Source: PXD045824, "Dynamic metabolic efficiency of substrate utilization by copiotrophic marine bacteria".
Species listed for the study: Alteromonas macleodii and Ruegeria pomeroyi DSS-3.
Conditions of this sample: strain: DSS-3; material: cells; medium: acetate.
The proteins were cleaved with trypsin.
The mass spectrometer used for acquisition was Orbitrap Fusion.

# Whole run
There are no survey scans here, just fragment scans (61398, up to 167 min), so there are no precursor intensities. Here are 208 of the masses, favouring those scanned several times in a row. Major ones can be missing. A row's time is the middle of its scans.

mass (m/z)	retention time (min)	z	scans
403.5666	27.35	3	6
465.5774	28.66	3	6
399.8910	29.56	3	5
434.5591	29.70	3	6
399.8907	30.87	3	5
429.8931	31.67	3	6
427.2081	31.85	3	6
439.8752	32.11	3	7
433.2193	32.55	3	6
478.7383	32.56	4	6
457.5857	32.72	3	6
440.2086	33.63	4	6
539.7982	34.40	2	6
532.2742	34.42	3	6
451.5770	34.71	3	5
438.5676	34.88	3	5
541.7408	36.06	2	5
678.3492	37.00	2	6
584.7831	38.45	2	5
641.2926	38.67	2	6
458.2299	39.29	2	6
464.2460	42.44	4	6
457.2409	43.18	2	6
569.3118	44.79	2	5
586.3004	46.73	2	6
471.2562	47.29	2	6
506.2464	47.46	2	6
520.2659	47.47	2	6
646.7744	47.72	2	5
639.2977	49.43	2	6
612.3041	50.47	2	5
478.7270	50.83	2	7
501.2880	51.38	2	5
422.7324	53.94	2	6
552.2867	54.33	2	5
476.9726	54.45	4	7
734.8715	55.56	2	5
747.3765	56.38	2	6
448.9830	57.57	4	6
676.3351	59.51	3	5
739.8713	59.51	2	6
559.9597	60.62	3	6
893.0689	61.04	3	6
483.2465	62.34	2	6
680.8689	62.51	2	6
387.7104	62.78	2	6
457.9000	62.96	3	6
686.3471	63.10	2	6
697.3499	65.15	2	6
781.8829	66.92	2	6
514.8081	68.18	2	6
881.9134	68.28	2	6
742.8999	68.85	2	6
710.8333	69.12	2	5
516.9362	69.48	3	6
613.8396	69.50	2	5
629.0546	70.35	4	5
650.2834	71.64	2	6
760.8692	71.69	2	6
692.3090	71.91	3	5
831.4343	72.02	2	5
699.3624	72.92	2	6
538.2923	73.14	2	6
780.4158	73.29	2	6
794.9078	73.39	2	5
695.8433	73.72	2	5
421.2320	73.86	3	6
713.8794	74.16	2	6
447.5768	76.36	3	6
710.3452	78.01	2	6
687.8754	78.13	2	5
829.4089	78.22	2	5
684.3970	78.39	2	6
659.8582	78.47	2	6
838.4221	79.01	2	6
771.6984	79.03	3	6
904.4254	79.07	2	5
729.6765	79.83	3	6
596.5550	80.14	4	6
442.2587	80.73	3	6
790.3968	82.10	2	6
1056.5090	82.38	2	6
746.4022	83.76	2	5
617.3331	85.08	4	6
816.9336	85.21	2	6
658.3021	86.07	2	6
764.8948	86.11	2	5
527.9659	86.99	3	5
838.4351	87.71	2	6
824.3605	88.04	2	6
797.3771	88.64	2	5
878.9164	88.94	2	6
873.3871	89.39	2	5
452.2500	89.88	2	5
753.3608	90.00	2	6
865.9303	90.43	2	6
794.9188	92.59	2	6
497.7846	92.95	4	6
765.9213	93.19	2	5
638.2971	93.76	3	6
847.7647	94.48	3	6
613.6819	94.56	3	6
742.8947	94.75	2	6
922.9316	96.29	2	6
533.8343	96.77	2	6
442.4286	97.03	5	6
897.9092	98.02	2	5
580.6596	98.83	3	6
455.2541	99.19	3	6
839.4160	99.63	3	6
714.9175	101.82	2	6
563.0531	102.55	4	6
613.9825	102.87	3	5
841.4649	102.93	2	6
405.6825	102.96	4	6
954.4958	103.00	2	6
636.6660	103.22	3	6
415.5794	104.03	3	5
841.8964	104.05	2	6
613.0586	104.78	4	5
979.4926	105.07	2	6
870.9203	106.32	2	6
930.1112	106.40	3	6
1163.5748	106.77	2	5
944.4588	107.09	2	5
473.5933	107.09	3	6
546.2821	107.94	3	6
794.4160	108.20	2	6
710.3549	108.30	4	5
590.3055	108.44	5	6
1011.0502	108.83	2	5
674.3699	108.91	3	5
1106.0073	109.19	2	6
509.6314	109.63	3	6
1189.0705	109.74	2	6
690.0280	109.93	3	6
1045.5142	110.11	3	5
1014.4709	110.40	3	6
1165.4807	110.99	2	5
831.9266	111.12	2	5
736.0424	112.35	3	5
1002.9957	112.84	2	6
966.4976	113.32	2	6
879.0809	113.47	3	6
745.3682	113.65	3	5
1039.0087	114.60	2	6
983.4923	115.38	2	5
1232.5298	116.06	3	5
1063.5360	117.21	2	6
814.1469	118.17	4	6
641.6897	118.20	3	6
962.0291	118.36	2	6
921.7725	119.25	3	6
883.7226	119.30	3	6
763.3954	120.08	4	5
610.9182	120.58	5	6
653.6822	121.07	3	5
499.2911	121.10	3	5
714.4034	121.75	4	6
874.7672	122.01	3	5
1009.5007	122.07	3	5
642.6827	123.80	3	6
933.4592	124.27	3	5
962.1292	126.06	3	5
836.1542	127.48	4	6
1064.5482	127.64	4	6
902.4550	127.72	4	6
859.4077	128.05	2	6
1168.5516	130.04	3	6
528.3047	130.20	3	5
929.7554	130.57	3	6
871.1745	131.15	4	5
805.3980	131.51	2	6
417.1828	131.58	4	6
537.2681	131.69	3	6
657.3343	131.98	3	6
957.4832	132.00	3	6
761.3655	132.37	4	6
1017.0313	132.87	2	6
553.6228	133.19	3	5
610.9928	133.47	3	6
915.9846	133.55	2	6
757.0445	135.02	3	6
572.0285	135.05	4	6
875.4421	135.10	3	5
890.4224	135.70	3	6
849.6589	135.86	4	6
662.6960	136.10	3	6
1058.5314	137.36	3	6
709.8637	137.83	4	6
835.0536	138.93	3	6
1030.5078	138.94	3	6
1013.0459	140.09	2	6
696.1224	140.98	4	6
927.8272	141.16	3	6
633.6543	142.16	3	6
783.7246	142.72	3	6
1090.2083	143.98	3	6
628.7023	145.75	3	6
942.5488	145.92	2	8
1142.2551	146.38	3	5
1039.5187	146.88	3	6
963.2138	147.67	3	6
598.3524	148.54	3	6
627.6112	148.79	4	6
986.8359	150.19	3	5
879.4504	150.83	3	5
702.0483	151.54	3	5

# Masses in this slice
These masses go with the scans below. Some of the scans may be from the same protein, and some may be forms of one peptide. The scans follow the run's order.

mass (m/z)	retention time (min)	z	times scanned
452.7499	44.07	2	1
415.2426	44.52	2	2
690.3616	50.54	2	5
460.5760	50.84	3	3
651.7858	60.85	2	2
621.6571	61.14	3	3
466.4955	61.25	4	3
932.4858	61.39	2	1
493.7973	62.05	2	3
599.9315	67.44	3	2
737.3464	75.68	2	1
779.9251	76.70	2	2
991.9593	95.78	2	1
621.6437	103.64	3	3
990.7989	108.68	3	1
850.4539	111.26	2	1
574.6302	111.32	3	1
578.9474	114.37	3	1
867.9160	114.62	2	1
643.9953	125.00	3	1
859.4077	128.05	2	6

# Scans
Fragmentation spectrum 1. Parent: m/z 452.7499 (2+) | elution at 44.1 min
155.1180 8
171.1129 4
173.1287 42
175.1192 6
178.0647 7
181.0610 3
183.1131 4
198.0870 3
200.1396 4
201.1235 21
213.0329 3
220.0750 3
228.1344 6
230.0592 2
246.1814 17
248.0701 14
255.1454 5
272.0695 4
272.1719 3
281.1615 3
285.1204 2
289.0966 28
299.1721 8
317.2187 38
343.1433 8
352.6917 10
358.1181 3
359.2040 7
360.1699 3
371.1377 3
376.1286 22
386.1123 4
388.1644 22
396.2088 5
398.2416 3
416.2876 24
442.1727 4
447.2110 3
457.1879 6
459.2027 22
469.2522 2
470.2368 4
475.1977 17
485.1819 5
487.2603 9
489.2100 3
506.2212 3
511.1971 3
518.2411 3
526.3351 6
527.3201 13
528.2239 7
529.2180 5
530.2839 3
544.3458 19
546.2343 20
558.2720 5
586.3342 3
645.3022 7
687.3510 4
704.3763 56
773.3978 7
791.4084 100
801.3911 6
Peaks accounted for:
246.1814  y2
317.2187  y3
416.2876  y4
544.3458  y5
704.3763  y6
352.6917  y6^2
791.4084  y7
396.2088  y7^2
201.1235  b2
489.2100  b4
527.3201  y5-17
687.3510  y6-17
773.3978  y7-18
183.1131  b2-18
343.1433  b3-18
173.1287  a2
171.1129  internal VA
200.1396  internal QV-28
220.0750  internal SC[Carbamidomethyl]-28
228.1344  internal QV
230.0592  internal SC[Carbamidomethyl]-18
248.0701  internal SC[Carbamidomethyl]
289.0966  internal C[Carbamidomethyl]Q
299.1721  internal QVA
358.1181  internal SC[Carbamidomethyl]Q-18
376.1286  internal SC[Carbamidomethyl]Q
388.1644  internal C[Carbamidomethyl]QV
398.2416  internal QVAV
459.2027  internal C[Carbamidomethyl]QVA
475.1977  internal SC[Carbamidomethyl]QV
Proposed peptides:
1. LSC[Carbamidomethyl]QVAVK (prob. 99%)
Source protein: Na(+)-translocating NADH-quinone reductase subunit F (nqrF, Q5LLL7)

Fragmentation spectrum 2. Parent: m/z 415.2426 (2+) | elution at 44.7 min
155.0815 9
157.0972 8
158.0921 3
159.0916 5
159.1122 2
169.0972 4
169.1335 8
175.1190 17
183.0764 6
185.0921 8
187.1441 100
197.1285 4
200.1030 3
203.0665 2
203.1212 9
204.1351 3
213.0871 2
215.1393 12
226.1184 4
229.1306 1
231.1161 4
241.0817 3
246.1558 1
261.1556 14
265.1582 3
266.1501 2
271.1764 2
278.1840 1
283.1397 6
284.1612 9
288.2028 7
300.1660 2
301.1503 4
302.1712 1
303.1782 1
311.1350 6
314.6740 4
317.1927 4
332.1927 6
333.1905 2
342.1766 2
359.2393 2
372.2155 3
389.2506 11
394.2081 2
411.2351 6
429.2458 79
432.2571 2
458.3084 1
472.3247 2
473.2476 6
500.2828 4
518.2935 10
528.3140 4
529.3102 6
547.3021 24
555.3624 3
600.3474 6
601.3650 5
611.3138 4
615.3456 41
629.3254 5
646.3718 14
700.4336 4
Peaks accounted for:
204.1351  y2
261.1556  y3
332.1927  y4
429.2458  y5
528.3140  y6
615.3456  y7
215.1393  b2
302.1712  b3
197.1285  b2-18
284.1612  b3-18
187.1441  a2
169.0972  internal PA
226.1184  internal PAG
283.1397  internal PAGG
Proposed peptides:
1. TISVPAGGK (prob. 99%)
Source protein: Na(+)-translocating NADH-quinone reductase subunit F (nqrF, Q5LLL7)

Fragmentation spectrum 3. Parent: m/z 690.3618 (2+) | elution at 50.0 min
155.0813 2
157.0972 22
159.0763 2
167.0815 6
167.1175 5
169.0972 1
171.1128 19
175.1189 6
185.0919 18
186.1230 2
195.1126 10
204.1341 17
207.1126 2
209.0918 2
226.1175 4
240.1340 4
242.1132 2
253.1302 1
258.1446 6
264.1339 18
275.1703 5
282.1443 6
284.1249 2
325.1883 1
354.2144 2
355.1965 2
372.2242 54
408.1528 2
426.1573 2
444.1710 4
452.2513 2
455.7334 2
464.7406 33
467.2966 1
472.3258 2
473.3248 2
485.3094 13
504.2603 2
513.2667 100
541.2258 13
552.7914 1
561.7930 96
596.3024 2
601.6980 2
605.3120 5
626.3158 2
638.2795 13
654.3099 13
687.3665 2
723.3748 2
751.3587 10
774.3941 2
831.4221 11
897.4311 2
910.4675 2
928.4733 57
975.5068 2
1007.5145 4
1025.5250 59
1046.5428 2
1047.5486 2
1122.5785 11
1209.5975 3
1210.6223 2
Peaks accounted for:
204.1341  y2
275.1703  y3
372.2242  y4
485.3094  y5
687.3665  y7
774.3941  y8
831.4221  y9
928.4733  y10
464.7406  y10^2
1025.5250  y11
513.2667  y11^2
1122.5785  y12
561.7930  y12^2
605.3120  y13^2
171.1128  b2
258.1446  b3
355.1965  b4
452.2513  b5
186.1230  y2-18
354.2144  y4-18
910.4675  y10-18
455.7334  y10-18^2
1007.5145  y11-18
504.2603  y11-18^2
552.7914  y12-18^2
596.3024  y13-18^2
240.1340  b3-18
155.0813  internal PG
157.0972  internal SP-28
159.0763  internal AS
167.0815  internal SP-18
167.1175  internal PP-28
169.0972  internal PA
185.0919  internal SP
195.1126  internal PP
226.1175  internal PAG
242.1132  internal PGS
264.1339  internal SPP-18
282.1443  internal SPP
444.1710  internal PGSSD
541.2258  internal PPGSSD
Proposed peptides:
1. VASPPPGSSDIPAGK (prob. 99%)
Source protein: Na(+)-translocating NADH-quinone reductase subunit F (nqrF, Q5LLL7)

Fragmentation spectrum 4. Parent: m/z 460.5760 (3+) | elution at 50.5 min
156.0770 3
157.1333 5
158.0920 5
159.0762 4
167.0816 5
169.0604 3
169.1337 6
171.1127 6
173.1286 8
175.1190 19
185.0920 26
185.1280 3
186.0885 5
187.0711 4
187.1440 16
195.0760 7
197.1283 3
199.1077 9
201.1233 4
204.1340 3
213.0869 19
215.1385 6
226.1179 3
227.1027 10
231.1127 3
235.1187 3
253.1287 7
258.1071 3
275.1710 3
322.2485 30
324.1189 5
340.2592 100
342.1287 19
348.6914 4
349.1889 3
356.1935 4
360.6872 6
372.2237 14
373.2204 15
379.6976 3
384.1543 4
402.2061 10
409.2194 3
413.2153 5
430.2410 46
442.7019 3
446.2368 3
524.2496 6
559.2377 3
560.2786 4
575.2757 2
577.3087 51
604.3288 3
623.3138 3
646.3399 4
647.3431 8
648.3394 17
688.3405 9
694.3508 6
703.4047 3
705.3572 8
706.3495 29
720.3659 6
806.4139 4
The same neutral mass as scan 3, in a different charge state and at about the same time. The peaks in common include that scan's b2, y2, y3 and y4.
Peaks accounted for:
204.1340  y2
275.1710  y3
372.2237  y4
171.1127  b2
Proposed peptides:
1. VASPPPGSSDIPAGK (prob. 90%)
Source protein: Na(+)-translocating NADH-quinone reductase subunit F (nqrF, Q5LLL7)
Probably mixed in: DPEFGPTR (2+, m/z 459.72): y1 175.1190, b2 213.0869, b3 342.1287, y3 373.2204, y4 430.2410, y5 577.3087, y6 706.3495

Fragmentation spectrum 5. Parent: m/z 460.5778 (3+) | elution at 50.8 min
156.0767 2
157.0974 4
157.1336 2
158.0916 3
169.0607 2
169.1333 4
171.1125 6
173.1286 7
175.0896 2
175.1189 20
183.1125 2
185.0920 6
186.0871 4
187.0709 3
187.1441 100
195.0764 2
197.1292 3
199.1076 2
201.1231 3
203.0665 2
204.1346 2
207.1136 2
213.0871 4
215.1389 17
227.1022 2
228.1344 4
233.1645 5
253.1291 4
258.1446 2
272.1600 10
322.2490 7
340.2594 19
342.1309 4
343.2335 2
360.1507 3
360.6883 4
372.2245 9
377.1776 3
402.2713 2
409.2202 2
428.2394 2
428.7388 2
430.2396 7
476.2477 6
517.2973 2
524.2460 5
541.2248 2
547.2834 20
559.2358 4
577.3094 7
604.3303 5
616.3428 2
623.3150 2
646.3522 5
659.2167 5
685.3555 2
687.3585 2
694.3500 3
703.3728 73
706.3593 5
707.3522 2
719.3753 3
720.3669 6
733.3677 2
Same neutral mass as scan 3, in a different charge state. The peaks in common include scan 3's b2, b3, y2, y4 and y7.
Peaks accounted for:
204.1346  y2
372.2245  y4
687.3585  y7
171.1125  b2
258.1446  b3
Proposed peptides:
1. VASPPPGSSDIPAGK (prob. 90%)
Source protein: Na(+)-translocating NADH-quinone reductase subunit F (nqrF, Q5LLL7)
Probably mixed in: TIGVAVSDR (2+, m/z 459.25): y1 175.1189, b2 215.1389, b3 272.1600, y3 377.1776, y4 476.2477, y5 547.2834, y6 646.3522, y7 703.3728

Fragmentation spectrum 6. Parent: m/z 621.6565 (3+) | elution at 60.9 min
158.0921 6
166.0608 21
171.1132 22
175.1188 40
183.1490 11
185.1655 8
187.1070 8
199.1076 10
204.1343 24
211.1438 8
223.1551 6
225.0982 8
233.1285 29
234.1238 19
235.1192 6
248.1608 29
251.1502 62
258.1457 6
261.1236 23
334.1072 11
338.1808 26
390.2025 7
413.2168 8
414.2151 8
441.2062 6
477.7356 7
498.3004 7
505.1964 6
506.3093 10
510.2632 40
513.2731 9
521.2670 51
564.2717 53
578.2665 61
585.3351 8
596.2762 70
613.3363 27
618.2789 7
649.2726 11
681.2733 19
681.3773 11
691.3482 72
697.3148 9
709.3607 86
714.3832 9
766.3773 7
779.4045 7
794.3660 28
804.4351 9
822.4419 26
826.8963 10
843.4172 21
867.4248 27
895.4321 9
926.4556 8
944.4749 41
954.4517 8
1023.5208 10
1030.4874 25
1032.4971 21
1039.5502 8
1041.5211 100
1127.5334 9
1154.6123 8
Peaks accounted for:
248.1608  y2
498.3004  y4
585.3351  y5
714.3832  y6
843.4172  y7
944.4749  y8
1041.5211  y9
521.2670  y9^2
1154.6123  y10
251.1502  b2
338.1808  b3
596.2762  b7
709.3607  b8
822.4419  b9
413.2168  y7-18^2
926.4556  y8-18
1023.5208  y9-18
578.2665  b7-18
691.3482  b8-18
804.4351  b9-18
223.1551  a2
171.1132  internal PT-28
183.1490  internal LP-28
199.1076  internal PT
211.1438  internal LP
225.0982  internal HS
258.1457  internal GSI
Proposed peptides:
1. IHSGGGSILPTEESHITK (prob. 99%)
Source protein: Na(+)-translocating NADH-quinone reductase subunit F (nqrF, Q5LLL7)

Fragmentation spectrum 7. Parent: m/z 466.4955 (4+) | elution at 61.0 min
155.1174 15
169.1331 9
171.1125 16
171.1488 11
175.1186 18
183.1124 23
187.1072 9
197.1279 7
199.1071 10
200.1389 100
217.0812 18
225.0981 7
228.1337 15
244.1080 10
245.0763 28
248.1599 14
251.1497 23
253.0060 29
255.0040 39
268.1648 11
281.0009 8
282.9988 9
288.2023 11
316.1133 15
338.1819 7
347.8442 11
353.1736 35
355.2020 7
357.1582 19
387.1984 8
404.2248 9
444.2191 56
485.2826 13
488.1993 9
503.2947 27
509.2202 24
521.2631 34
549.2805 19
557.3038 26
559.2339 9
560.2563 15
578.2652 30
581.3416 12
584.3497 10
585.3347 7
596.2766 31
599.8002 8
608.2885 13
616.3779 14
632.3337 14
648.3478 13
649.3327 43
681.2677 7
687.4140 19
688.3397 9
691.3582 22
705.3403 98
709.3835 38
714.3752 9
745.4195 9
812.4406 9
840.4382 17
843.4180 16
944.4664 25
Same neutral mass as scan 6, in a different charge state and at about the same time. Shared peaks include that scan's b3, b7, y2, y5, y6, y7, y8 and y9^2.
Peaks accounted for:
248.1599  y2
585.3347  y5
714.3752  y6
843.4180  y7
944.4664  y8
521.2631  y9^2
347.8442  y9^3
251.1497  b2
338.1819  b3
596.2766  b7
578.2652  b7-18
Proposed peptides:
1. IHSGGGSILPTEESHITK (prob. 99%)
Source protein: Na(+)-translocating NADH-quinone reductase subunit F (nqrF, Q5LLL7)

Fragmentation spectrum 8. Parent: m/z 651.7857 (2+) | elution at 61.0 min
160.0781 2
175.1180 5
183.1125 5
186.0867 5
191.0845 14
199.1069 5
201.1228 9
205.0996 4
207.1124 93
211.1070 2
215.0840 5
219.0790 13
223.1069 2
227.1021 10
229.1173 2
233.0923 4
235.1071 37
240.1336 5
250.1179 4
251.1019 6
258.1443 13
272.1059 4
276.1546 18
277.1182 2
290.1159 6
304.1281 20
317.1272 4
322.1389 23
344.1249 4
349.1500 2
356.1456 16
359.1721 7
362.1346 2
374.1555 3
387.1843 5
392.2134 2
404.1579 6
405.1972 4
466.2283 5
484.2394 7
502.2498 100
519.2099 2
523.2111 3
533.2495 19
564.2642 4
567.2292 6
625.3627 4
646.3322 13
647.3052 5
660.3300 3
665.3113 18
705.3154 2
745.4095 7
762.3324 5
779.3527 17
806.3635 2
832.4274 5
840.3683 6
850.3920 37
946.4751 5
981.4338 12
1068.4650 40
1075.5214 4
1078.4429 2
Peaks accounted for:
276.1546  y2
405.1972  y3
502.2498  y4
665.3113  y5
779.3527  y6
850.3920  y7
981.4338  y8
1068.4650  y9
235.1071  b2
322.1389  b3
258.1443  y2-18
387.1843  y3-18
484.2394  y4-18
647.3052  y5-18
762.3324  y6-17
304.1281  b3-18
207.1124  a2
186.0867  internal AN
191.0845  internal SM-28
199.1069  internal PE-28
219.0790  internal SM
223.1069  internal YS-28
227.1021  internal PE
233.0923  internal YS-18
251.1019  internal YS
272.1059  internal SMA-18
290.1159  internal SMA
317.1272  internal MAN
349.1500  internal ANY
356.1456  internal PEE
404.1579  internal SMAN
519.2099  internal YPEE
Proposed peptides:
1. AYSMANYPEEK (prob. 99%)
Source protein: Na(+)-translocating NADH-quinone reductase subunit F (nqrF, Q5LLL7)
Probably mixed in: EVENSVLPTC[Carbamidomethyl]R (2+, m/z 652.32): y1 175.1180, b2 229.1173, y4 533.2495, y5 646.3322, y7 832.4274, y8 946.4751, y9 1075.5214

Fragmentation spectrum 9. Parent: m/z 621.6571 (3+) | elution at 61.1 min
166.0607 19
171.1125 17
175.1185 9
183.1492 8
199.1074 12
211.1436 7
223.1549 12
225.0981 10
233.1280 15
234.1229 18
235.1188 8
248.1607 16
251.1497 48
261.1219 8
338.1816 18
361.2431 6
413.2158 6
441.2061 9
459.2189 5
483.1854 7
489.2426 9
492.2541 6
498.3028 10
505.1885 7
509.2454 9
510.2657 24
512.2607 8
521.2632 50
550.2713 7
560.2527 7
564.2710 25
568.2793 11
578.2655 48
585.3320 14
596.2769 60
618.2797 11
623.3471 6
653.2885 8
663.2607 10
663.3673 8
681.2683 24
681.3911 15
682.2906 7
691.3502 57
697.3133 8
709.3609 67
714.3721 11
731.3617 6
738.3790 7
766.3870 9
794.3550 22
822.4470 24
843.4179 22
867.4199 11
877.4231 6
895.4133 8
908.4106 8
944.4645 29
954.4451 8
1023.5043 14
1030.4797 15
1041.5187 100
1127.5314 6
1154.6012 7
Same precursor as scan 6 and at about the same time. The peaks in common include that scan's y4, y5, y6, y7, y8, y9, y9^2 and y10.
Peaks accounted for:
248.1607  y2
361.2431  y3
498.3028  y4
585.3320  y5
714.3721  y6
843.4179  y7
944.4645  y8
1041.5187  y9
521.2632  y9^2
1154.6012  y10
251.1497  b2
338.1816  b3
509.2454  b6
596.2769  b7
709.3609  b8
822.4470  b9
1023.5043  y9-18
512.2607  y9-18^2
578.2655  b7-18
691.3502  b8-18
223.1549  a2
568.2793  a7
171.1125  internal PT-28
183.1492  internal LP-28
199.1074  internal PT
211.1436  internal LP
225.0981  internal HS
483.1854  internal EESH
Proposed peptides:
1. IHSGGGSILPTEESHITK (prob. 99%)
Source protein: Na(+)-translocating NADH-quinone reductase subunit F (nqrF, Q5LLL7)

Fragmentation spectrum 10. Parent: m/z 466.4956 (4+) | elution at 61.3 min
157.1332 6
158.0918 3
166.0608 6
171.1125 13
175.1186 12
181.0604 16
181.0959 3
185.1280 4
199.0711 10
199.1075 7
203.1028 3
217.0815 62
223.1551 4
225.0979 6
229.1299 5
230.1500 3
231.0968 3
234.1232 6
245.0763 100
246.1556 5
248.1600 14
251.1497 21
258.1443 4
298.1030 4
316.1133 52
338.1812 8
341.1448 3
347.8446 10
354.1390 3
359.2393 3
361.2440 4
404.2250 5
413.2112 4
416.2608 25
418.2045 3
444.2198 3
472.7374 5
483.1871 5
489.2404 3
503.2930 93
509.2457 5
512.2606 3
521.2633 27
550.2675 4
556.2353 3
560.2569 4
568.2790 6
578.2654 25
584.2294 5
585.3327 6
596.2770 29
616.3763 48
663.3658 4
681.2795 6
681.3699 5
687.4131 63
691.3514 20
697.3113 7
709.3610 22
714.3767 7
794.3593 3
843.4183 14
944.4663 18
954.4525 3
The same precursor as scan 7 and at about the same time. Recurring here: that scan's b7, y2, y5, y6, y7, y8, y9^2 and y9^3.
Peaks accounted for:
248.1600  y2
361.2440  y3
585.3327  y5
714.3767  y6
843.4183  y7
944.4663  y8
472.7374  y8^2
521.2633  y9^2
347.8446  y9^3
251.1497  b2
338.1812  b3
509.2457  b6
596.2770  b7
709.3610  b8
230.1500  y2-18
413.2112  y7-18^2
512.2606  y9-18^2
578.2654  b7-18
691.3514  b8-18
223.1551  a2
568.2790  a7
681.3699  a8
258.1443  internal GSI
354.1390  internal ESH
681.2795  internal PTEESH
Proposed peptides:
1. IHSGGGSILPTEESHITK (prob. 99%)
Source protein: Na(+)-translocating NADH-quinone reductase subunit F (nqrF, Q5LLL7)

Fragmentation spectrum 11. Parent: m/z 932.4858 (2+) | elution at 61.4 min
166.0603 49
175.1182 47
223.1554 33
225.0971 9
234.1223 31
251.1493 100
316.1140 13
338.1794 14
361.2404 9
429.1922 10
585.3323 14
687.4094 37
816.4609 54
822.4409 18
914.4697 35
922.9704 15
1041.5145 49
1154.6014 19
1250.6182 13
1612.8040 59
Peaks accounted for:
361.2404  y3
585.3323  y5
1041.5145  y9
1154.6014  y10
1612.8040  y16
251.1493  b2
338.1794  b3
822.4409  b9
223.1554  a2
922.9704  prec-18^2
225.0971  internal HS
Proposed peptides:
1. IHSGGGSILPTEESHITK as its M+1 isotope (prob. 90%)
Source protein: Na(+)-translocating NADH-quinone reductase subunit F (nqrF, Q5LLL7)

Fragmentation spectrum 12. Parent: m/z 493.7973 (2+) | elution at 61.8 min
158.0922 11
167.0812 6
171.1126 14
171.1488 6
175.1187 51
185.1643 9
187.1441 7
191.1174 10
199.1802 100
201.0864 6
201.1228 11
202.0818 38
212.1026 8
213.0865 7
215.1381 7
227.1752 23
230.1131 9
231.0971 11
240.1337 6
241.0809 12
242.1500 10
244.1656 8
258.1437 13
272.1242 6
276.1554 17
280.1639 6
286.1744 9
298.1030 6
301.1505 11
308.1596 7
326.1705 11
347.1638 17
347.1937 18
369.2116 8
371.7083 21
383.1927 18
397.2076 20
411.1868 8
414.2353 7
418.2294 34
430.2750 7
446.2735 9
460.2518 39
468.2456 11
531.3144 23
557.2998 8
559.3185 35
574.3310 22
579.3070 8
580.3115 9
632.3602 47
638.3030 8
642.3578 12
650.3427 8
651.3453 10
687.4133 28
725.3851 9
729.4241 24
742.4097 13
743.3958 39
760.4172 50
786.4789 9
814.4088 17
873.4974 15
Peaks accounted for:
276.1554  y2
347.1937  y3
418.2294  y4
531.3144  y5
632.3602  y6
760.4172  y7
873.4974  y8
227.1752  b2
258.1437  y2-18
742.4097  y7-18
743.3958  y7-17
371.7083  y7-18^2
199.1802  a2
272.1242  internal AAE
286.1744  internal TLA
414.2353  internal QTLA
Proposed peptides:
1. LLQTLAAEK (prob. 99%)
Source protein: Na(+)-translocating NADH-quinone reductase subunit F (nqrF, Q5LLL7)

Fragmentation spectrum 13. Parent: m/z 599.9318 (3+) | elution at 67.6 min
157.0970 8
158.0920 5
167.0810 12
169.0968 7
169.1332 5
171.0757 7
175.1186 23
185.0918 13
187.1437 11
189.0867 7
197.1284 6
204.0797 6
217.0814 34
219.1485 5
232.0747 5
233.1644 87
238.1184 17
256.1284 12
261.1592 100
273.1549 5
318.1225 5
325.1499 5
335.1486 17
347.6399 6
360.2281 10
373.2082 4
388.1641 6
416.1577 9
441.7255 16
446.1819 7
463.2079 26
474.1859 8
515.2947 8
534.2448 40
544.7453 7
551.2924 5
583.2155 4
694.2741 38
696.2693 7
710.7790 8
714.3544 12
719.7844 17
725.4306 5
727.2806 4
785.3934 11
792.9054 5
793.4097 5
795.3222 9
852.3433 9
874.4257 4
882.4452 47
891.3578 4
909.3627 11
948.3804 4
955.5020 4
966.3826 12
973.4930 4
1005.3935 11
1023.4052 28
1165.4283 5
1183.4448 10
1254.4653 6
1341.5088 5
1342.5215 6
Peaks accounted for:
175.1186  y1
335.1486  y2
463.2079  y3
534.2448  y4
694.2741  y5
347.6399  y5^2
795.3222  y6
852.3433  y7
909.3627  y8
966.3826  y9
1023.4052  y10
1183.4448  y11
1254.4653  y12
1341.5088  y13
719.7844  y14^2
261.1592  b2
360.2281  b3
158.0920  y1-17
318.1225  y2-17
446.1819  y3-17
891.3578  y8-18
948.3804  y9-18
1005.3935  y10-18
1165.4283  y11-18
583.2155  y11-18^2
710.7790  y14-18^2
233.1644  a2
157.0970  internal PS-28
167.0810  internal PS-18
169.1332  internal VP-28
185.0918  internal PS
197.1284  internal VP
204.0797  internal AC[Carbamidomethyl]-28
232.0747  internal AC[Carbamidomethyl]
238.1184  internal PSA-18
256.1284  internal PSA
416.1577  internal PSAC[Carbamidomethyl]
1342.5215  y13+i
Proposed peptides:
1. LFVPSAC[Carbamidomethyl]GGGGTC[Carbamidomethyl]AQC[Carbamidomethyl]R (prob. 99%)
Source protein: Na(+)-translocating NADH-quinone reductase subunit F (nqrF, Q5LLL7)

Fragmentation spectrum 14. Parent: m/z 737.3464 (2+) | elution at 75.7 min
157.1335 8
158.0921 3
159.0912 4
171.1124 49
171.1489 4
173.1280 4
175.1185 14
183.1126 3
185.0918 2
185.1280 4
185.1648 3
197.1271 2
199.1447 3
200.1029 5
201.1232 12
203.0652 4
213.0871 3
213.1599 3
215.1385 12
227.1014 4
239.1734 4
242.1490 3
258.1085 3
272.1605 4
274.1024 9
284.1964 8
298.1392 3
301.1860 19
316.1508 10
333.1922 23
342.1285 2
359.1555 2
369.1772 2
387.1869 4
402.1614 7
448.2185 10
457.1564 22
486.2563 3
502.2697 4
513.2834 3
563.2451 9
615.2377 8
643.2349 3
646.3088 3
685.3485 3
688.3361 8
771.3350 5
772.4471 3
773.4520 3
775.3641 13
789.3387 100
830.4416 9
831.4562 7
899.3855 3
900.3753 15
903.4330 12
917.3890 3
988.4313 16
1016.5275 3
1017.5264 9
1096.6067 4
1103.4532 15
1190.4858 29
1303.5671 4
Peaks accounted for:
333.1922  y2
448.2185  y3
563.2451  y4
789.3387  y6
917.3890  y7
988.4313  y8
1103.4532  y9
1190.4858  y10
1303.5671  y11
171.1124  b2
284.1964  b3
486.2563  b5
685.3485  b7
771.3350  y6-18
899.3855  y7-18
900.3753  y7-17
157.1335  internal AL-28
173.1280  internal LS-28
183.1126  internal LS-18
185.1280  internal AL
200.1029  internal AQ
201.1232  internal LS
203.0652  internal SD
227.1014  internal PE
272.1605  internal ALS
274.1024  internal SDA
298.1392  internal LSD-18
316.1508  internal LSD
342.1285  internal PED
387.1869  internal ALSD
402.1614  internal SDAQ
457.1564  internal PEDD
643.2349  internal PEDDW
159.0912  immonium W
Proposed peptides:
1. VALSDAQPEDDWK (prob. 99%)
Source protein: Na(+)-translocating NADH-quinone reductase subunit F (nqrF, Q5LLL7)

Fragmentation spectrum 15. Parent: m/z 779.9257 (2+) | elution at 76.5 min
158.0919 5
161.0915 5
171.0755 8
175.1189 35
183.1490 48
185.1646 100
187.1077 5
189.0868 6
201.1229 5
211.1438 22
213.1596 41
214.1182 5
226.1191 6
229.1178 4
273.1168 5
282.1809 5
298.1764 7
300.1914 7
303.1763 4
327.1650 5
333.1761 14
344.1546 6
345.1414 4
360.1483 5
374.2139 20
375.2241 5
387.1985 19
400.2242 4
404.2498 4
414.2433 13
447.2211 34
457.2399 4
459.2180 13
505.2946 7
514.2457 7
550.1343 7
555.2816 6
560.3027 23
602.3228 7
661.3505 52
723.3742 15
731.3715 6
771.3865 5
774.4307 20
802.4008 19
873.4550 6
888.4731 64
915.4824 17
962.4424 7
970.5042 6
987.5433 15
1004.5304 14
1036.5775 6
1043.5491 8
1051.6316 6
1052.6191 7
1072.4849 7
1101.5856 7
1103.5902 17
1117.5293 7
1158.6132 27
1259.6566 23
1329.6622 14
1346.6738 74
Peaks accounted for:
333.1761  y3
447.2211  y4
560.3027  y5
661.3505  y6
774.4307  y7
888.4731  y8
987.5433  y9
1101.5856  y10
1158.6132  y11
1259.6566  y12
1346.6738  y13
723.3742  y14^2
213.1596  b2
300.1914  b3
1329.6622  y13-17
282.1809  b3-18
555.2816  b6-17
185.1646  a2
161.0915  internal ST-28
171.0755  internal ST-18
187.1077  internal VS
189.0868  internal ST
214.1182  internal NV
273.1168  internal TGN
360.1483  internal STGN
Proposed peptides:
1. LVSTGNVNITINGEK (prob. 99%)
Source protein: Na(+)-translocating NADH-quinone reductase subunit F (nqrF, Q5LLL7)
Probably mixed in: PLSSEQLAEIDAQR (2+, m/z 778.90): y1 175.1189, b2 211.1438, b3 298.1764, y2 303.1763, y3 374.2139, b5 514.2457, y5 602.3228, y6 731.3715, y7 802.4008, y8 915.4824, y9 1043.5491

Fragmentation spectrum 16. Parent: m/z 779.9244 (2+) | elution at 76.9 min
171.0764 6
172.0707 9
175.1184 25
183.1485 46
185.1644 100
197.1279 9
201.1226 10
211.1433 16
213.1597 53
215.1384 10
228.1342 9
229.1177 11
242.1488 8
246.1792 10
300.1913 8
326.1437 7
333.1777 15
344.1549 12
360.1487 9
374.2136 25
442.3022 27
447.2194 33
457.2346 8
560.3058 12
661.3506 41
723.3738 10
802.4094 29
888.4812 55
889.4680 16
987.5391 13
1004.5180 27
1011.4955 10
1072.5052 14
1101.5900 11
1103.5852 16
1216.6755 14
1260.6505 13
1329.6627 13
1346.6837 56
The same precursor as scan 15 and at about the same time. Shared peaks include that scan's y4, y5, y6, y8, y9, y10, y13 and y14^2.
Peaks accounted for:
333.1777  y3
447.2194  y4
560.3058  y5
661.3506  y6
888.4812  y8
987.5391  y9
1101.5900  y10
1346.6837  y13
723.3738  y14^2
213.1597  b2
300.1913  b3
1329.6627  y13-17
185.1644  a2
172.0707  internal GN
197.1279  internal IT-18
215.1384  internal IT
228.1342  internal NI
360.1487  internal STGN
Proposed peptides:
1. LVSTGNVNITINGEK (prob. 99%)
Source protein: Na(+)-translocating NADH-quinone reductase subunit F (nqrF, Q5LLL7)

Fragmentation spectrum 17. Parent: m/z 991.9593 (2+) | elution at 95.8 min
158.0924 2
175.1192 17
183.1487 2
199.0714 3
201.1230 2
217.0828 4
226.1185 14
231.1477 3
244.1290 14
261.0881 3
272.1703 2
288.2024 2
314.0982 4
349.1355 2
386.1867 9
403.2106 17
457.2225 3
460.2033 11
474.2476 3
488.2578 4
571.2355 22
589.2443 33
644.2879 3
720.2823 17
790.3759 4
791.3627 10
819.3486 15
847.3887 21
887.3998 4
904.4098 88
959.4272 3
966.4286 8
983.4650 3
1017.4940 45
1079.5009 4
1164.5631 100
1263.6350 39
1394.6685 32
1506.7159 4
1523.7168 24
Peaks accounted for:
175.1192  y1
403.2106  y3
474.2476  y4
790.3759  y8
847.3887  y9
904.4098  y10
1017.4940  y11
1164.5631  y12
1263.6350  y13
1394.6685  y14
1523.7168  y15
217.0828  b2
460.2033  b4
589.2443  b5
720.2823  b6
819.3486  b7
966.4286  b8
1079.5009  b9
158.0924  y1-17
386.1867  y3-17
457.2225  y4-17
199.0714  b2-18
314.0982  b3-18
571.2355  b5-18
791.3627  a7
244.1290  internal DK
261.0881  internal EM
Proposed peptides:
1. DTDKEMVFIGGGAGMAPMR (prob. 99%)
Source protein: Na(+)-translocating NADH-quinone reductase subunit F (nqrF, Q5LLL7)

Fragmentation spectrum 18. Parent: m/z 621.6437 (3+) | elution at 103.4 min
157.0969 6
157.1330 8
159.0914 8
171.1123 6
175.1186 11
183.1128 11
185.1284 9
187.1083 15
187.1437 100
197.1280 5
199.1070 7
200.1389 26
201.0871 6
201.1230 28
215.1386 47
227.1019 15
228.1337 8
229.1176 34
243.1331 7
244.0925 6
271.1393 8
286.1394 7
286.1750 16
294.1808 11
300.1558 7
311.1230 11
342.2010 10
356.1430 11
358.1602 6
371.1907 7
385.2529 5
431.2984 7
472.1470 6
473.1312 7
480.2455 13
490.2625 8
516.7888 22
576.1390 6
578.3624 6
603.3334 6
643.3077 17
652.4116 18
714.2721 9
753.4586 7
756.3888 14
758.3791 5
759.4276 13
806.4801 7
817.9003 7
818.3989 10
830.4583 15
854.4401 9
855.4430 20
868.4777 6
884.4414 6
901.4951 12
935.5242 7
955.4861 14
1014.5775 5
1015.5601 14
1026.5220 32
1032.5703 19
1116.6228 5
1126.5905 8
Peaks accounted for:
431.2984  y4
578.3624  y5
806.4801  y7
935.5242  y8
1032.5703  y9
516.7888  y9^2
244.0925  b2
1014.5775  y9-18
1015.5601  y9-17
472.1470  b4-18
473.1312  b4-17
714.2721  b6-18
Proposed peptides:
1. QDMDIEVPEEVFGVKK (prob. 90%)
Source protein: Na(+)-translocating NADH-quinone reductase subunit F (nqrF, Q5LLL7)

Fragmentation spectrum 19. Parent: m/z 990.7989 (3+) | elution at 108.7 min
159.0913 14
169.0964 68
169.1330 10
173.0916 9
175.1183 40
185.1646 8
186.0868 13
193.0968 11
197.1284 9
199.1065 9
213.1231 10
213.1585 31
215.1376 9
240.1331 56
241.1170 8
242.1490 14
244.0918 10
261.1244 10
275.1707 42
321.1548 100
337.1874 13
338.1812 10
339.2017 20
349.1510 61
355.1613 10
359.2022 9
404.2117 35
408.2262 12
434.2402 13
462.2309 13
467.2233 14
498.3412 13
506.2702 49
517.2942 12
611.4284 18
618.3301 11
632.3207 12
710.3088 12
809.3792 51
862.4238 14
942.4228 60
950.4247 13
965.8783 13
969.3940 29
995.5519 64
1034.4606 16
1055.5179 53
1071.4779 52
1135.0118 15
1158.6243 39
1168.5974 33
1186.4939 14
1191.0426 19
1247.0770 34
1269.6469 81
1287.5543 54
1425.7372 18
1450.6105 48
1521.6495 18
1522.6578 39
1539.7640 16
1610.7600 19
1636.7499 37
Peaks accounted for:
175.1183  y1
338.1812  y2
467.2233  y3
710.3088  y5
809.3792  y6
1071.4779  y8
1186.4939  y9
1287.5543  y10
1450.6105  y11
1521.6495  y12
950.4247  y15^2
1034.4606  y17^2
1191.0426  y20^2
186.0868  b3
349.1510  b4
462.2309  b5
321.1548  y2-17
434.2402  a5
240.1331  internal APA
618.3301  internal PAHQLA
Proposed peptides:
1. AGGYIQIEAPAHQLAYTDFDVQDEYR (prob. 99%)
Source protein: Na(+)-translocating NADH-quinone reductase subunit F (nqrF, Q5LLL7)

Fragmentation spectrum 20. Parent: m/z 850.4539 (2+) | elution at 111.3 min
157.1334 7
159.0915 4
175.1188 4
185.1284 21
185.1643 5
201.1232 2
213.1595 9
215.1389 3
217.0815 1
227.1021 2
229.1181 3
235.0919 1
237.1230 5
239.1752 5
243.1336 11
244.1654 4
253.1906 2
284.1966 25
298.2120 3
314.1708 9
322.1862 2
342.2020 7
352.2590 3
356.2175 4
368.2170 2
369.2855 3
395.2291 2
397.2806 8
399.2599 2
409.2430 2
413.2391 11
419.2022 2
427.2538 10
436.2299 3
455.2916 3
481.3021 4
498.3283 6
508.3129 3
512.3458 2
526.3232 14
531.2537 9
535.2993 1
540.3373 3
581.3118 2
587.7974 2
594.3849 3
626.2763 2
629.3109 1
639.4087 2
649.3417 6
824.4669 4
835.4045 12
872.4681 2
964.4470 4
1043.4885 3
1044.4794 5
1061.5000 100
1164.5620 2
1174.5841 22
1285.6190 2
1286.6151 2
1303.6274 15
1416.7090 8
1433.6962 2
Peaks accounted for:
175.1188  y1
322.1862  y2
436.2299  y3
535.2993  y4
649.3417  y5
835.4045  y7
964.4470  y8
1061.5000  y9
531.2537  y9^2
1174.5841  y10
587.7974  y10^2
1303.6274  y11
1416.7090  y12
185.1284  b2
284.1966  b3
397.2806  b4
526.3232  b5
639.4087  b6
419.2022  y3-17
1043.4885  y9-18
1044.4794  y9-17
1285.6190  y11-18
508.3129  b5-18
157.1334  a2
369.2855  a4
498.3283  a5
185.1643  internal LV-28
213.1595  internal LV
215.1389  internal LE-28
227.1021  internal PE
243.1336  internal LE
342.2020  internal VLE
356.2175  internal LEL
626.2763  internal PEGENV
1286.6151  y11-18+i
Proposed peptides:
1. ALVLELPEGENVNFR (prob. 99%)
Source protein: Na(+)-translocating NADH-quinone reductase subunit F (nqrF, Q5LLL7)

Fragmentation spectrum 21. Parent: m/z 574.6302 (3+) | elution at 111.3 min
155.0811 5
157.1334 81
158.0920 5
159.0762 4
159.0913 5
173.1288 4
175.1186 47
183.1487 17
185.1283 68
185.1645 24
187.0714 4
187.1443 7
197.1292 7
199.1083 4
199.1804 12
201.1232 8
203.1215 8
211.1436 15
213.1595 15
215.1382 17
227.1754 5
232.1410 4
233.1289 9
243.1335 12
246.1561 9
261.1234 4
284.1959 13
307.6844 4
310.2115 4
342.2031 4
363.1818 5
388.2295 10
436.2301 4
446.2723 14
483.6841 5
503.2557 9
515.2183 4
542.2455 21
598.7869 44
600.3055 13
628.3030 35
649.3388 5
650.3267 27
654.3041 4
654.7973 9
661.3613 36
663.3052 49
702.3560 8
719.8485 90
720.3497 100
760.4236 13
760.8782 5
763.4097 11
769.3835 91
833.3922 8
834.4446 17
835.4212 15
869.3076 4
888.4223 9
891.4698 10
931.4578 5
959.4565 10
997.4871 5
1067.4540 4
Relative to scan 20, this peptide measures about 21.98 Da heavier. Recurring here: that scan's b2, b3, y1, y3 and y5. Shifted by that mass, divided by the ion's charge: that scan's y9^2 to 542.2455, y10^2 to 598.7869.
Peaks accounted for:
175.1186  y1
436.2301  y3
649.3388  y5
542.2455  y9^2
598.7869  y10^2
663.3052  y11^2
719.8485  y12^2
769.3835  y13^2
185.1283  b2
284.1959  b3
158.0920  y1-17
654.3041  y11-18^2
654.7973  y11-17^2
157.1334  a2
159.0762  internal GE-28
183.1487  internal LP-28
185.1645  internal LV-28
187.0714  internal GE
211.1436  internal LP
213.1595  internal LV
215.1382  internal LE-28
243.1335  internal LE
342.2031  internal VLE
720.3497  y12^2+i
Proposed peptides:
1. ALVLELPEGENVNFR + a sodium ion in place of a proton (+21.982 Da) (site open) (prob. 90%)
Source protein: Na(+)-translocating NADH-quinone reductase subunit F (nqrF, Q5LLL7)

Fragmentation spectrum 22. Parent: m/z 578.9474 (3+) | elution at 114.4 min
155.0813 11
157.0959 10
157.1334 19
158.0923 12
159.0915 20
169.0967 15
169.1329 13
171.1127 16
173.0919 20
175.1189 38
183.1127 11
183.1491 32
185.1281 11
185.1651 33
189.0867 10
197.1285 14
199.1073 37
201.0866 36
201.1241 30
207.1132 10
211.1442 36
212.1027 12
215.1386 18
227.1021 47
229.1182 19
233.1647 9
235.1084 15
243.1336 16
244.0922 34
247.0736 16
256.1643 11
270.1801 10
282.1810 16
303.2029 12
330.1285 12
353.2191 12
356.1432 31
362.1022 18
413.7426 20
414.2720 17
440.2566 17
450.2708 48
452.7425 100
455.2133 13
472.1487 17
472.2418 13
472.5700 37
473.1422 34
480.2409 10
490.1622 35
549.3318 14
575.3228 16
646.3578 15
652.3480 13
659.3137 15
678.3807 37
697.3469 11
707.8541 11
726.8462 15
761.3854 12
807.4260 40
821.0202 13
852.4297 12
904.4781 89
Against scan 18, the neutral mass is about 128.09 Da lighter. Shared peaks include that scan's b2. Moved by the same mass: scan 18's y4 to 303.2029 (y3 here), y5 to 450.2708 (y4 here), y7 to 678.3807 (y6 here), y8 to 807.4260 (y7 here), y9 to 904.4781 (y8 here).
Peaks accounted for:
303.2029  y3
450.2708  y4
678.3807  y6
807.4260  y7
904.4781  y8
452.7425  y8^2
244.0922  b2
490.1622  b4
472.1487  b4-18
356.1432  internal PEE
362.1022  internal DMD
455.2133  internal EVPE
Proposed peptides:
1. QDMDIEVPEEVFGVK (prob. 99%)
Source protein: Na(+)-translocating NADH-quinone reductase subunit F (nqrF, Q5LLL7)

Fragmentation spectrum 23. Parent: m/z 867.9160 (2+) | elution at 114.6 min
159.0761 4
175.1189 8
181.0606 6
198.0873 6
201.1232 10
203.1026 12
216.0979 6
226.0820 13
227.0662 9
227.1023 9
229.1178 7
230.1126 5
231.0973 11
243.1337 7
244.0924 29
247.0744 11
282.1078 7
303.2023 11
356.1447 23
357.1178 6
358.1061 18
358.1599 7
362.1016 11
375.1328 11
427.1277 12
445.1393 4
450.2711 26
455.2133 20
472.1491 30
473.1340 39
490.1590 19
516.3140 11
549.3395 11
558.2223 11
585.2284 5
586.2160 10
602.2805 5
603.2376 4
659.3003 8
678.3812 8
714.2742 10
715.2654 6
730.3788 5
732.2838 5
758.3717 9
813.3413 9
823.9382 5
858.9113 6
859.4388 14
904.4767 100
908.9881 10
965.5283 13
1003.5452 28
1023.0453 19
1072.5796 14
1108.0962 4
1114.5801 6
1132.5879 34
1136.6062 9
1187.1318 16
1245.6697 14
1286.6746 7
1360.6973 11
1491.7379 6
The same neutral mass as scan 22, at another charge and at about the same time. Shared peaks include that scan's b2, b4, y3, y4, y6 and y8.
Peaks accounted for:
303.2023  y3
450.2711  y4
549.3395  y5
678.3812  y6
904.4767  y8
1003.5452  y9
1132.5879  y10
1245.6697  y11
1360.6973  y12
1491.7379  y13
244.0924  b2
375.1328  b3
490.1590  b4
603.2376  b5
732.2838  b6
1114.5801  y10-18
226.0820  b2-18
227.0662  b2-17
358.1061  b3-17
472.1491  b4-18
473.1340  b4-17
585.2284  b5-18
586.2160  b5-17
714.2742  b6-18
715.2654  b6-17
813.3413  b7-18
216.0979  a2
858.9113  prec-18^2
201.1232  internal DI-28
227.1023  internal PE
229.1178  internal DI
243.1337  internal IE
247.0744  internal DM
356.1447  internal PEE
358.1599  internal DIE
362.1016  internal DMD
455.2133  internal EVPE
602.2805  internal PEEVF
659.3003  internal PEEVFG
Proposed peptides:
1. QDMDIEVPEEVFGVK (prob. 99%)
Source protein: Na(+)-translocating NADH-quinone reductase subunit F (nqrF, Q5LLL7)

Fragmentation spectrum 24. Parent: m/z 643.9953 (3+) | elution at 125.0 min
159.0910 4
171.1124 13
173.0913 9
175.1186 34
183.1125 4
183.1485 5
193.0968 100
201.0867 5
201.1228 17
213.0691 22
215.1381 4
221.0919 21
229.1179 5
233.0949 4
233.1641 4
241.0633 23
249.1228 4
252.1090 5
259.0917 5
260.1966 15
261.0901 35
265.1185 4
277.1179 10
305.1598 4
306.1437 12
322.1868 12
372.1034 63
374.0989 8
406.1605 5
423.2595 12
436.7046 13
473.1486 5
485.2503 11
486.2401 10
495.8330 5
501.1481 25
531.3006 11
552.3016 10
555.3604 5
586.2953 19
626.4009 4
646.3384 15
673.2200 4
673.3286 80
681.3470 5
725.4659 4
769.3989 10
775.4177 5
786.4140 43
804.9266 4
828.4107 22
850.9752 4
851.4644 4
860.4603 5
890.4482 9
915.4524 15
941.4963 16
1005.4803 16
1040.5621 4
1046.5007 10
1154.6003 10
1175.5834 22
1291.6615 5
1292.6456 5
Peaks accounted for:
260.1966  y2
423.2595  y3
552.3016  y4
681.3470  y5
828.4107  y6
941.4963  y7
1040.5621  y8
1154.6003  y9
1291.6615  y10
646.3384  y10^2
804.9266  y13^2
221.0919  b2
436.7046  b8-18^2
486.2401  b9-18^2
193.0968  a2
306.1437  internal TGF
406.1605  internal FEE
Proposed peptides:
1. GYTGFIHNVLFEEYLK (prob. 99%)
Source protein: Na(+)-translocating NADH-quinone reductase subunit F (nqrF, Q5LLL7)
Probably mixed in: IGLDDMIWAVR (2+, m/z 644.84): b2 171.1124, y1 175.1186, y4 531.3006, y7 890.4482, y8 1005.4803, y10 1175.5834

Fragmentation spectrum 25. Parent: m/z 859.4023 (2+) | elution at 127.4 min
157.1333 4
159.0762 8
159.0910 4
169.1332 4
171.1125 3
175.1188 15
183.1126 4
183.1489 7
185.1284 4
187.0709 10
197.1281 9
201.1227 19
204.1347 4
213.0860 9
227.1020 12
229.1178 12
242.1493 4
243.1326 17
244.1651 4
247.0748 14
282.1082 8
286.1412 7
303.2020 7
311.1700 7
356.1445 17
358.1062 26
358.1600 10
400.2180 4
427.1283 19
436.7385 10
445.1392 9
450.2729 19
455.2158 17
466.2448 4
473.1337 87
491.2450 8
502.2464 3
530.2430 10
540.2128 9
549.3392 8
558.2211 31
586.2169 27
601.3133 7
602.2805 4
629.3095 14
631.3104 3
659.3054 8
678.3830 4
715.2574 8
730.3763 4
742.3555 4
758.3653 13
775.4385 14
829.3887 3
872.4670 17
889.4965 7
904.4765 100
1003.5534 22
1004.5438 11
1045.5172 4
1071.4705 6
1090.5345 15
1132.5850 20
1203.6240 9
Relative to scan 23, this peptide measures about 17.03 Da lighter. The peaks in common include that scan's y3, y4, y5, y6, y8, y9 and y10. Moved by the same mass: that scan's b3 to 358.1062, b4 to 473.1337, b5 to 586.2169, b6 to 715.2574.
Peaks accounted for:
303.2020  y3
450.2729  y4
549.3392  y5
678.3830  y6
904.4765  y8
1003.5534  y9
1132.5850  y10
358.1062  b3
473.1337  b4
586.2169  b5
715.2574  b6
445.1392  a4
558.2211  a5
169.1332  internal VP-28
197.1281  internal VP
201.1227  internal DI-28
227.1020  internal PE
229.1178  internal DI
243.1326  internal IE
247.0748  internal DM
356.1445  internal PEE
358.1600  internal DIE
455.2158  internal EVPE
602.2805  internal PEEVF
659.3054  internal PEEVFG
Proposed peptides:
1. [Gln->pyro-Glu]-QDMDIEVPEEVFGVK (prob. 99%)
Source protein: Na(+)-translocating NADH-quinone reductase subunit F (nqrF, Q5LLL7)
Probably mixed in: ASAGLLITEGAQISAEGK (2+, m/z 858.46): b2 159.0762, y2 204.1347, b5 400.2180, y5 491.2450, y11 1090.5345, y12 1203.6240

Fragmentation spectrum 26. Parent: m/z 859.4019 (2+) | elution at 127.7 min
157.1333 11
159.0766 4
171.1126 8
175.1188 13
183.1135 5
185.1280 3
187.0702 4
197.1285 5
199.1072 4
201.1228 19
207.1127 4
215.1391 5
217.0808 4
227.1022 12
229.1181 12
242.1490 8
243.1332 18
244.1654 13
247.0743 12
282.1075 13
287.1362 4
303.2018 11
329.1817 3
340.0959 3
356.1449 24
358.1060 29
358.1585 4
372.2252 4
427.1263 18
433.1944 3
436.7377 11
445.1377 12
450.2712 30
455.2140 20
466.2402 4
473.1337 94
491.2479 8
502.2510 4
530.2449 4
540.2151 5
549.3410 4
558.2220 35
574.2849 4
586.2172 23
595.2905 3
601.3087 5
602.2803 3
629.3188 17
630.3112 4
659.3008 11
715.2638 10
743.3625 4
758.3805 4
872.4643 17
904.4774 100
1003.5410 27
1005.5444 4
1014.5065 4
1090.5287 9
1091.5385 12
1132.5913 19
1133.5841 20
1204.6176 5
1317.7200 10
Same precursor as scan 25 and at about the same time. Recurring here: that scan's b5, b6, y3, y4, y5, y8, y9 and y10.
Peaks accounted for:
303.2018  y3
450.2712  y4
549.3410  y5
904.4774  y8
1003.5410  y9
1132.5913  y10
358.1060  b3
473.1337  b4
586.2172  b5
715.2638  b6
340.0959  b3-18
445.1377  a4
558.2220  a5
197.1285  internal VP
199.1072  internal PE-28
201.1228  internal DI-28
215.1391  internal IE-28
227.1022  internal PE
229.1181  internal DI
243.1332  internal IE
247.0743  internal DM
356.1449  internal PEE
358.1585  internal DIE
455.2140  internal EVPE
602.2803  internal PEEVF
659.3008  internal PEEVFG
Proposed peptides:
1. [Gln->pyro-Glu]-QDMDIEVPEEVFGVK (prob. 99%)
Source protein: Na(+)-translocating NADH-quinone reductase subunit F (nqrF, Q5LLL7)

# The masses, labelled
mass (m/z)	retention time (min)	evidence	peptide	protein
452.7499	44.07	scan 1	LSC[Carbamidomethyl]QVAVK	nqrF
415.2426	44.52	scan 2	TISVPAGGK	nqrF
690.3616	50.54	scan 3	VASPPPGSSDIPAGK	nqrF
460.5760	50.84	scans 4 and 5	VASPPPGSSDIPAGK	nqrF
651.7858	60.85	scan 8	AYSMANYPEEK	nqrF
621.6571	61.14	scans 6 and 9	IHSGGGSILPTEESHITK	nqrF
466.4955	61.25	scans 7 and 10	IHSGGGSILPTEESHITK	nqrF
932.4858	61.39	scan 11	IHSGGGSILPTEESHITK as its M+1 isotope	nqrF
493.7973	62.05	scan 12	LLQTLAAEK	nqrF
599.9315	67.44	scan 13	LFVPSAC[Carbamidomethyl]GGGGTC[Carbamidomethyl]AQC[Carbamidomethyl]R	nqrF
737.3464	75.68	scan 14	VALSDAQPEDDWK	nqrF
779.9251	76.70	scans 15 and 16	LVSTGNVNITINGEK	nqrF
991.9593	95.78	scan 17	DTDKEMVFIGGGAGMAPMR	nqrF
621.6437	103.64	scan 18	QDMDIEVPEEVFGVKK	nqrF
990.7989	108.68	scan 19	AGGYIQIEAPAHQLAYTDFDVQDEYR	nqrF
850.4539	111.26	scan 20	ALVLELPEGENVNFR	nqrF
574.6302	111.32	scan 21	ALVLELPEGENVNFR with a sodium ion in place of a proton (+21.982 Da) (unlocalised)	nqrF
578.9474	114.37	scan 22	QDMDIEVPEEVFGVK	nqrF
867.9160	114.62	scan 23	QDMDIEVPEEVFGVK	nqrF
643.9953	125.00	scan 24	GYTGFIHNVLFEEYLK	nqrF
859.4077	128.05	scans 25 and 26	[Gln->pyro-Glu]-QDMDIEVPEEVFGVK	nqrF

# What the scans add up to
- Scans 1, 2, 3, 4, 5, 6, 7, 8, 9, 10, 11, 12, 13, 14, 15, 16, 17, 18, 19, 20, 21, 22, 23, 24, 25 and 26: 15 peptides of Na(+)-translocating NADH-quinone reductase subunit F (nqrF, Q5LLL7). These scans cover residues 29-78, 81-98, 107-130, 147-187, 209-219, 228-242, 269-287 and 335-363 of its 406 residues.